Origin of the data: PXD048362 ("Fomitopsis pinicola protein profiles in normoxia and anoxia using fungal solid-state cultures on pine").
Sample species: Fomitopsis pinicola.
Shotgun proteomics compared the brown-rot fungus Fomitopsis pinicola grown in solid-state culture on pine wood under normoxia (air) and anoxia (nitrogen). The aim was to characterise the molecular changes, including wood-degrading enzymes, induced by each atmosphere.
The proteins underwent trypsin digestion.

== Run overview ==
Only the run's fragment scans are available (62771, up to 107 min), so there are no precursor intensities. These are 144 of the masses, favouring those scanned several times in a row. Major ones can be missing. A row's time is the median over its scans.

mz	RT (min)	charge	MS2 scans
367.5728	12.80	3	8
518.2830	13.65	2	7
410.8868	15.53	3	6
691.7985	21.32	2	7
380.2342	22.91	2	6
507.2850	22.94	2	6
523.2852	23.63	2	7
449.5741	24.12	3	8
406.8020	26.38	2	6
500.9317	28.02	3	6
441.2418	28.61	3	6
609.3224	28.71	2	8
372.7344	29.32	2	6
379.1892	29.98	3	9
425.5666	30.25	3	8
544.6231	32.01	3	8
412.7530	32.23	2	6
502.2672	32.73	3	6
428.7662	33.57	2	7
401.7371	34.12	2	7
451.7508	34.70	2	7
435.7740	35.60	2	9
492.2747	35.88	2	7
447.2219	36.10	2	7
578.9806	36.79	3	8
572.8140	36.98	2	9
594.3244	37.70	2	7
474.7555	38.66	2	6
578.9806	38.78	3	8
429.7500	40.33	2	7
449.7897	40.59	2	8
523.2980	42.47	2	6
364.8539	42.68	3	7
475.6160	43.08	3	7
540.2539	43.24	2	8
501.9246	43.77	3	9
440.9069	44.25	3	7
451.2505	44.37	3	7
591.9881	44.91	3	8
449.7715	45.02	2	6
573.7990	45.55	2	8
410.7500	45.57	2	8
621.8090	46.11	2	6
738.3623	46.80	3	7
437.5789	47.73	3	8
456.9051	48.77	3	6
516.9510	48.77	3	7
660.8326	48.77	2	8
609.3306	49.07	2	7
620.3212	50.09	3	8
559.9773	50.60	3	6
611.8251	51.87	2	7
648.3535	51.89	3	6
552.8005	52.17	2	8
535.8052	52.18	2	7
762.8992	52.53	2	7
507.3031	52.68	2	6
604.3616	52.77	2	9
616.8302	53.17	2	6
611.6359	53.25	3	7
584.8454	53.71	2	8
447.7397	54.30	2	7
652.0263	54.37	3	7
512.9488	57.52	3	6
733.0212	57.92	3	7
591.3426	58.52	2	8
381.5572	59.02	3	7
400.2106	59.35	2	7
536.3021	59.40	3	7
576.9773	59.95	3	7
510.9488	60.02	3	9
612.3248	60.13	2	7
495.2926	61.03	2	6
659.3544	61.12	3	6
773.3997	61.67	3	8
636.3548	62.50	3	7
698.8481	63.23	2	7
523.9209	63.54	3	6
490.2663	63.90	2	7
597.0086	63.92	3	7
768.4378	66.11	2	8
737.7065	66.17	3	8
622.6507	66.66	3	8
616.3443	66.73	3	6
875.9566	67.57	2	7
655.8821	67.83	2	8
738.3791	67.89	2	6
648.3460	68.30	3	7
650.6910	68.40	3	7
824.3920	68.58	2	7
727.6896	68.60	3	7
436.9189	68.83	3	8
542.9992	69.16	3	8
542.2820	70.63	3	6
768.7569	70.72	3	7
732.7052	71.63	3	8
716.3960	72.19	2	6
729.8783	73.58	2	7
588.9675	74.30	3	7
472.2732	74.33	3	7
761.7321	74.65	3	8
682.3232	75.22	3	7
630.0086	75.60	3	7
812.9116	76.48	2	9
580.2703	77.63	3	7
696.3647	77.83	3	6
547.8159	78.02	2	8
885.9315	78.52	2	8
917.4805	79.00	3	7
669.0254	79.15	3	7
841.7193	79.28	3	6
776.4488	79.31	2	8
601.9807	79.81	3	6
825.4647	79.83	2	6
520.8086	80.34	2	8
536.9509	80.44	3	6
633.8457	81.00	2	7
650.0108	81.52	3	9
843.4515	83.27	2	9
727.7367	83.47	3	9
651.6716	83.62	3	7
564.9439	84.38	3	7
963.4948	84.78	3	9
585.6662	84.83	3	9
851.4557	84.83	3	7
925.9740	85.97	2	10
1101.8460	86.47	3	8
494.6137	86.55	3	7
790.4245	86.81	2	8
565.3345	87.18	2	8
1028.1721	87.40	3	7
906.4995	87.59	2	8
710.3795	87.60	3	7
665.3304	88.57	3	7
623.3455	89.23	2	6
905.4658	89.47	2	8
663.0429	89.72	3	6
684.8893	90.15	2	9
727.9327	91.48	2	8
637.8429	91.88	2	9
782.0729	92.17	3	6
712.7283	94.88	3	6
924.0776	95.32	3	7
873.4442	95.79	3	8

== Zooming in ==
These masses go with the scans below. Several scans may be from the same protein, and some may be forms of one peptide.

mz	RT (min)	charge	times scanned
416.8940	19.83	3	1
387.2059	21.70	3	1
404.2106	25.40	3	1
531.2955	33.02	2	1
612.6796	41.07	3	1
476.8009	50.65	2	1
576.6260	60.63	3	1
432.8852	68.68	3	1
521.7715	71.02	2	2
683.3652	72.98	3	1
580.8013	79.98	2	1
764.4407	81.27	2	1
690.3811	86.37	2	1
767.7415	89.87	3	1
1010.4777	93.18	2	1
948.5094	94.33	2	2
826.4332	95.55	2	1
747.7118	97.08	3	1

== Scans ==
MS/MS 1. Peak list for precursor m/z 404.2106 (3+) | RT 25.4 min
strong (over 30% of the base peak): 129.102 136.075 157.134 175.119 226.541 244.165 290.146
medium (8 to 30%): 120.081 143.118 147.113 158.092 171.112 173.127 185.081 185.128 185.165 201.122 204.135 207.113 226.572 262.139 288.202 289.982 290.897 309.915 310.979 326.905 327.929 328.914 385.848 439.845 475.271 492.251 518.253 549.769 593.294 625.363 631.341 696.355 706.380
Putative peptide: LGGTNHLLDDR (99%)
Source protein: Piwi domain-containing protein (FOMPIDRAFT_1062015, S8DWH4, Fomitopsis schrenkii)
What each peak is:
175.119 → y1
290.146 → y2
631.341 → y5
143.118 → a2
518.253 → y4
158.092 → y1-NH3
171.112 → b2
492.251 → y8 2+

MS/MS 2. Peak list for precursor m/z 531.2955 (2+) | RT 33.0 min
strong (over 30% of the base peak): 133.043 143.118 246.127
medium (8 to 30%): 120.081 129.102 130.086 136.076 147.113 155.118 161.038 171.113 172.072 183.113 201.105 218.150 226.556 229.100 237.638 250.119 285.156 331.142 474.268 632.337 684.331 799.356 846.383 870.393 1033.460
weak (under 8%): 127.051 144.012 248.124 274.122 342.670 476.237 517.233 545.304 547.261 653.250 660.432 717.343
Putative peptide: GNETLVSTIK (90%)
Source protein: Nuclear protein localization protein 4 (FOMPIDRAFT_1028149, S8G259, Fomitopsis schrenkii)
What each peak is:
129.102 → y1-H2O
147.113 → y1
130.086 → y1-NH3
684.331 → b7-NH3
172.072 → b2
660.432 → y6
Probably co-isolated: C[+57.0215]LGLNYADHAEEAK [z=3] - y2 218.150, b2 274.122, b3 331.142, y4 476.237, y7 799.356, y8 870.393, y9 1033.460

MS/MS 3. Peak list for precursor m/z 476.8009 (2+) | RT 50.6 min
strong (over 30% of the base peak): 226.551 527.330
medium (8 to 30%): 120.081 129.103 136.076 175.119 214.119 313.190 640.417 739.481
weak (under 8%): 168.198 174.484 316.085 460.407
Putative peptide: VNVLPVVGR (99%)
Source protein: Zn(2)-C6 fungal-type domain-containing protein (FOMPIDRAFT_1156034, S8FW18, Fomitopsis schrenkii)
What each peak is:
527.330 → y5
214.119 → b2
175.119 → y1
313.190 → b3
640.417 → y6
739.481 → y7

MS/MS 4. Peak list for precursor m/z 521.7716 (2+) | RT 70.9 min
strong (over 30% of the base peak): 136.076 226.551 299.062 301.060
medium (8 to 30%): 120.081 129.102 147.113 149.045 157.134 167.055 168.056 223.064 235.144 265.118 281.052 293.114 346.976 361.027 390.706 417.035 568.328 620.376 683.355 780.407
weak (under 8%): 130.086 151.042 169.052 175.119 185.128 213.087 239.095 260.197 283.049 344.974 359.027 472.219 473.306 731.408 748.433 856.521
Putative peptide: YVPDVFFR (98%)
Source protein: Nuclear protein localization protein 4 (FOMPIDRAFT_1028149, S8G259, Fomitopsis schrenkii)
What each peak is:
136.076 → Imm-Y
235.144 → a2
780.407 → y6
683.355 → y5
568.328 → y4
120.081 → Imm-F
390.706 → y6 2+
175.119 → y1

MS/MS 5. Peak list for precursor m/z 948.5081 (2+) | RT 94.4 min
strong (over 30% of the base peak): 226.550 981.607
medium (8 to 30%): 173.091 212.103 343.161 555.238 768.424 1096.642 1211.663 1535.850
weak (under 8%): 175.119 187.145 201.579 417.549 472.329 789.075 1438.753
Putative peptide: TATSPNLDDPALLDALIR (90%)
Source protein: Nuclear protein localization protein 4 (FOMPIDRAFT_1028149, S8G259, Fomitopsis schrenkii)
What each peak is:
981.607 → y9
1211.663 → y11
1096.642 → y10
768.424 → y14 2+
173.091 → b2
212.103 → int. PN
555.238 → b6-NH3
343.161 → b4-H2O
1535.850 → y14
175.119 → y1
472.329 → y4

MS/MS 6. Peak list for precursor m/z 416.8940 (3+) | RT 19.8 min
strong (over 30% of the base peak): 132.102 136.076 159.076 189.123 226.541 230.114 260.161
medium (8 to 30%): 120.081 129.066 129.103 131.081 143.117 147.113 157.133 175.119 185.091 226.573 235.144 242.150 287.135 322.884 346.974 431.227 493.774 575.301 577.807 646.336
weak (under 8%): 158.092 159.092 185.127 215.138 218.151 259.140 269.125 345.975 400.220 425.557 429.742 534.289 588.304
Putative peptide: unknown

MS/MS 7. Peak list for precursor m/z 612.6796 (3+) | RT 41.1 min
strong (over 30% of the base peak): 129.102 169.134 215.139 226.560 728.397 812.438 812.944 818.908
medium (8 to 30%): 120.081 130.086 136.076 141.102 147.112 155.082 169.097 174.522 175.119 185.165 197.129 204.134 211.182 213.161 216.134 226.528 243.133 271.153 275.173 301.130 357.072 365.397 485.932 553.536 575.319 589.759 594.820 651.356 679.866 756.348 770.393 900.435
Putative peptide: VLPAPGIAYQQGRPNVR (90%)
Source protein: Piwi domain-containing protein (FOMPIDRAFT_1062015, S8DWH4, Fomitopsis schrenkii)
What each peak is:
728.397 → y13 2+
812.944 → y15 2+ isotope
812.438 → y15 2+
136.076 → Imm-Y
679.866 → y12 2+
594.820 → y10 2+
185.165 → a2
175.119 → y1
213.161 → b2
651.356 → y11 2+

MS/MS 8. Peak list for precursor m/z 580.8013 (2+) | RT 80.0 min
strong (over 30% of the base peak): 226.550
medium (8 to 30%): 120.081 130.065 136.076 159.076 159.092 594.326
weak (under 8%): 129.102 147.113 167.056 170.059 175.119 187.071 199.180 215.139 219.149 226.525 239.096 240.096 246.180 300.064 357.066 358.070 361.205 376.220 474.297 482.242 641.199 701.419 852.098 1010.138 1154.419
Putative peptide: DASWNILDVK (99%)
Source protein: Piwi domain-containing protein (FOMPIDRAFT_1062015, S8DWH4, Fomitopsis schrenkii)
What each peak is:
159.092 → Imm-W
159.076 → a2
129.102 → y1-H2O
246.180 → y2
147.113 → y1
701.419 → y6
187.071 → b2
474.297 → y4
361.205 → y3

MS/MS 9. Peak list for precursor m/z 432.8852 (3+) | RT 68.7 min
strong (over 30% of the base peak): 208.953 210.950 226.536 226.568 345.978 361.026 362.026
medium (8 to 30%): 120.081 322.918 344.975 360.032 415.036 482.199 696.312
Putative peptide: [+42.0106]-M[+15.9949]VFPYQNLAR (60%)
Source protein: Uncharacterized protein (FOMPIDRAFT_1055785, S8DQY4, Fomitopsis schrenkii), if the peptide is right
What each peak is:
120.081 → Imm-F
696.312 → b5

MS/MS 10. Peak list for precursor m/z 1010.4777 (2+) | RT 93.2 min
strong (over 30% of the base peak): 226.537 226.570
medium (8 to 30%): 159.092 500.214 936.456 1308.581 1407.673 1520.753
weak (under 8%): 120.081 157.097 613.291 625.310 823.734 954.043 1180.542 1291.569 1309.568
Putative peptide: SPWELVQEDPVDTYWR (90%)
Source protein: Nuclear protein localization protein 4 (FOMPIDRAFT_1028149, S8G259, Fomitopsis schrenkii)
What each peak is:
936.456 → y7
500.214 → b4
1308.581 → y10
159.092 → Imm-W
1407.673 → y11
1520.753 → y12
1180.542 → y9
1291.569 → y10-NH3
157.097 → a2
613.291 → b5
625.310 → y4

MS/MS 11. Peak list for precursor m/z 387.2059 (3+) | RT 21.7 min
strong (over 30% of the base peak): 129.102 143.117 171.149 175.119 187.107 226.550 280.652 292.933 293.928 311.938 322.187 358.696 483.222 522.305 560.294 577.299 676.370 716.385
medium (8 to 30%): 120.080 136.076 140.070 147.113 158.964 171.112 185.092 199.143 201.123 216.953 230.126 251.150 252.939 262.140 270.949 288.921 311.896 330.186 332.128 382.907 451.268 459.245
Putative peptide: HLSYHAYLR (90%)
Source protein: Nuclear protein localization protein 4 (FOMPIDRAFT_1028149, S8G259, Fomitopsis schrenkii)
What each peak is:
175.119 → y1
522.305 → y4
330.186 → y5 2+
451.268 → y3
251.150 → b2
136.076 → Imm-Y

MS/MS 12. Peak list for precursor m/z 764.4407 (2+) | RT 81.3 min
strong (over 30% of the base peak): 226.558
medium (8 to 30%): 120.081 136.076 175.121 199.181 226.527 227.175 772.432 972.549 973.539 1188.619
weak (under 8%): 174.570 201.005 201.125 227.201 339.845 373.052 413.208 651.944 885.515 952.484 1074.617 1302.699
Putative peptide: LLLDTSILSPNVSR (90%)
Source protein: Zn(2)-C6 fungal-type domain-containing protein (FOMPIDRAFT_1156034, S8FW18, Fomitopsis schrenkii)
What each peak is:
772.432 → y7
199.181 → a2
227.175 → b2
972.549 → y9
175.121 → y1
1188.619 → y11
885.515 → y8

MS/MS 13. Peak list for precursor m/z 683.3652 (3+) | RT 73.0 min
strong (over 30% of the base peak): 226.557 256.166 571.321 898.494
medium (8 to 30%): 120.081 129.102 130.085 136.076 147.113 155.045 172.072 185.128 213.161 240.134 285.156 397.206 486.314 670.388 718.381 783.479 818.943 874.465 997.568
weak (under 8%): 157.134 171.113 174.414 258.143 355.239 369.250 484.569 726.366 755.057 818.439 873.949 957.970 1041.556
Putative peptide: GNLQSLGLSHGELVFVSYK (90%)
Source protein: Nuclear protein localization protein 4 (FOMPIDRAFT_1028149, S8G259, Fomitopsis schrenkii)
What each peak is:
172.072 → b2
136.076 → Imm-Y
120.081 → Imm-F
129.102 → y1-H2O
240.134 → int. SLG-H2O
285.156 → b3
147.113 → y1
397.206 → y3
155.045 → b2-NH3
718.381 → y13 2+
130.085 → y1-NH3
1041.556 → y9
818.439 → y15 2+
873.949 → y16-NH3 2+
258.143 → int. SLG
Probably co-isolated: LAALVDIVPPTTR [z=2] - b2 185.128, b3 256.166, b4 369.250, y5 571.321, y6 670.388, y8 898.494, y9 997.568

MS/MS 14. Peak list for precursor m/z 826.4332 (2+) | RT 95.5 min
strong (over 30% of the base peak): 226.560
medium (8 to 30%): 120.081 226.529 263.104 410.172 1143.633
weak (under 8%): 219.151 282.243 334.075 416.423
Putative peptide: FDFVPTADISELVAK (60%)
Source protein: Nuclear protein localization protein 4 (FOMPIDRAFT_1028149, S8G259, Fomitopsis schrenkii), if the peptide is right
What each peak is:
120.081 → Imm-F
1143.633 → y11
263.104 → b2
410.172 → b3

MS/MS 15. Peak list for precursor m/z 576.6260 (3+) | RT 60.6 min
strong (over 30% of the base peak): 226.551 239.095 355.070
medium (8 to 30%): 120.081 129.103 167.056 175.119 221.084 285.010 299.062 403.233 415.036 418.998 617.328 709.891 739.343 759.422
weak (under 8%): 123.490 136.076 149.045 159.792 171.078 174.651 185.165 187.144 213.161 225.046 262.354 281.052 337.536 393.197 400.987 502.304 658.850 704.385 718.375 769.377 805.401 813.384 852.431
Putative peptide: MIDHLEIASTDVIDR (99%)
Source protein: Nuclear protein localization protein 4 (FOMPIDRAFT_1028149, S8G259, Fomitopsis schrenkii)
What each peak is:
739.343 → b6
175.119 → y1
403.233 → y3
617.328 → y5
805.401 → y7
718.375 → y6
852.431 → b7
502.304 → y4

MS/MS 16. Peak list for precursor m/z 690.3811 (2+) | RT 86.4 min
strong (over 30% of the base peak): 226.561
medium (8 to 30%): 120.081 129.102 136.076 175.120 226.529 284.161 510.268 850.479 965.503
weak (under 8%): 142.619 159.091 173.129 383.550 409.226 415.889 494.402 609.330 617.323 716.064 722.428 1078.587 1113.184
Putative peptide: LSTLDQLVTSFR (99%)
Source protein: Piwi domain-containing protein (FOMPIDRAFT_1062015, S8DWH4, Fomitopsis schrenkii)
What each peak is:
965.503 → y8
120.081 → Imm-F
850.479 → y7
175.120 → y1
510.268 → y4
284.161 → b3-H2O
722.428 → y6
609.330 → y5
1078.587 → y9
409.226 → y3
173.129 → a2

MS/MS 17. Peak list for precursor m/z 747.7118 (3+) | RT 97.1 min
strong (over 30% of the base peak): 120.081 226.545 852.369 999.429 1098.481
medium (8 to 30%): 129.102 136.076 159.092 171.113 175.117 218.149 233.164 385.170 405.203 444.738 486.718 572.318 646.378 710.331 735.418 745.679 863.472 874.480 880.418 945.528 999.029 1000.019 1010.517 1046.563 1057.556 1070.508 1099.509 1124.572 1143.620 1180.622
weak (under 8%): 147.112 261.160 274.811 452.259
Putative peptide: DGNFRFDFVPTADISELVAK (90%)
Source protein: Nuclear protein localization protein 4 (FOMPIDRAFT_1028149, S8G259, Fomitopsis schrenkii)
What each peak is:
999.429 → b8
120.081 → Imm-F
1098.481 → b9
852.369 → b7
1143.620 → y11
129.102 → y1-H2O
1070.508 → a9
572.318 → y11 2+
385.170 → int. PTAD
945.528 → y9
218.149 → y2
646.378 → y6
874.480 → y8
1046.563 → y10
147.112 → y1

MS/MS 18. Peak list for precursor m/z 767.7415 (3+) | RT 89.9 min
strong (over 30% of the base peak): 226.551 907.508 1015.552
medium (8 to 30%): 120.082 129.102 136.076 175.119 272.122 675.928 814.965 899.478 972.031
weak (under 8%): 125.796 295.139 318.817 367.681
Putative peptide: DGVSEGQYDLVLREELPLIR (90%)
Source protein: Piwi domain-containing protein (FOMPIDRAFT_1062015, S8DWH4, Fomitopsis schrenkii)
What each peak is:
1015.552 → y17 2+
907.508 → y15 2+
136.076 → Imm-Y
972.031 → y16 2+
814.965 → y13 2+
175.119 → y1
675.928 → y11 2+
272.122 → b3

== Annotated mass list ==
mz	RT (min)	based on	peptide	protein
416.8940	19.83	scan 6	unlabelled	-
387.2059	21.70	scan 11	HLSYHAYLR	Nuclear protein localization protein 4 (S8G259)
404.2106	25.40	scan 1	LGGTNHLLDDR	Piwi domain-containing protein (S8DWH4)
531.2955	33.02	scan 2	GNETLVSTIK	Nuclear protein localization protein 4 (S8G259)
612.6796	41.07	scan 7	VLPAPGIAYQQGRPNVR	Piwi domain-containing protein (S8DWH4)
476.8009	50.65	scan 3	VNVLPVVGR	Zn(2)-C6 fungal-type domain-containing protein (S8FW18)
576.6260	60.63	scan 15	MIDHLEIASTDVIDR	Nuclear protein localization protein 4 (S8G259)
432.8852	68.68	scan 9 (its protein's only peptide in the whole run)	[+42.0106]-M[+15.9949]VFPYQNLAR (uncertain)	Uncharacterized protein (S8DQY4), if the peptide is right (rests on one peptide)
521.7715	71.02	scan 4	YVPDVFFR	Nuclear protein localization protein 4 (S8G259)
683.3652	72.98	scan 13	GNLQSLGLSHGELVFVSYK	Nuclear protein localization protein 4 (S8G259)
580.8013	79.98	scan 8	DASWNILDVK	Piwi domain-containing protein (S8DWH4)
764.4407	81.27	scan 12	LLLDTSILSPNVSR	Zn(2)-C6 fungal-type domain-containing protein (S8FW18)
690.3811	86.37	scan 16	LSTLDQLVTSFR	Piwi domain-containing protein (S8DWH4)
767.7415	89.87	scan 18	DGVSEGQYDLVLREELPLIR	Piwi domain-containing protein (S8DWH4)
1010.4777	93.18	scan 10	SPWELVQEDPVDTYWR	Nuclear protein localization protein 4 (S8G259)
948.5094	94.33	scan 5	TATSPNLDDPALLDALIR	Nuclear protein localization protein 4 (S8G259)
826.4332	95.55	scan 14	FDFVPTADISELVAK (uncertain)	Nuclear protein localization protein 4 (S8G259), if the peptide is right
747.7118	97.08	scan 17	DGNFRFDFVPTADISELVAK	Nuclear protein localization protein 4 (S8G259)

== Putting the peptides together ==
- Scans 1, 7, 8, 16 and 18: 5 peptides of Piwi domain-containing protein (FOMPIDRAFT_1062015, S8DWH4, Fomitopsis schrenkii). These scans cover residues 128-139, 529-555, 706-716 and 810-829 of its 1009 residues.
- Scans 2, 4, 5, 10, 11, 13, 15 and 17: 8 peptides of Nuclear protein localization protein 4 (FOMPIDRAFT_1028149, S8G259, Fomitopsis schrenkii). These scans cover residues 9-28, 49-77, 105-120, 164-172, 232-246, 436-443 and 559-576 of its 664 residues. Scan 14 may belong here too.
- Scans 3 and 12: 2 peptides of Zn(2)-C6 fungal-type domain-containing protein (FOMPIDRAFT_1156034, S8FW18, Fomitopsis schrenkii). These scans cover residues 66-79 and 240-248 of its 848 residues.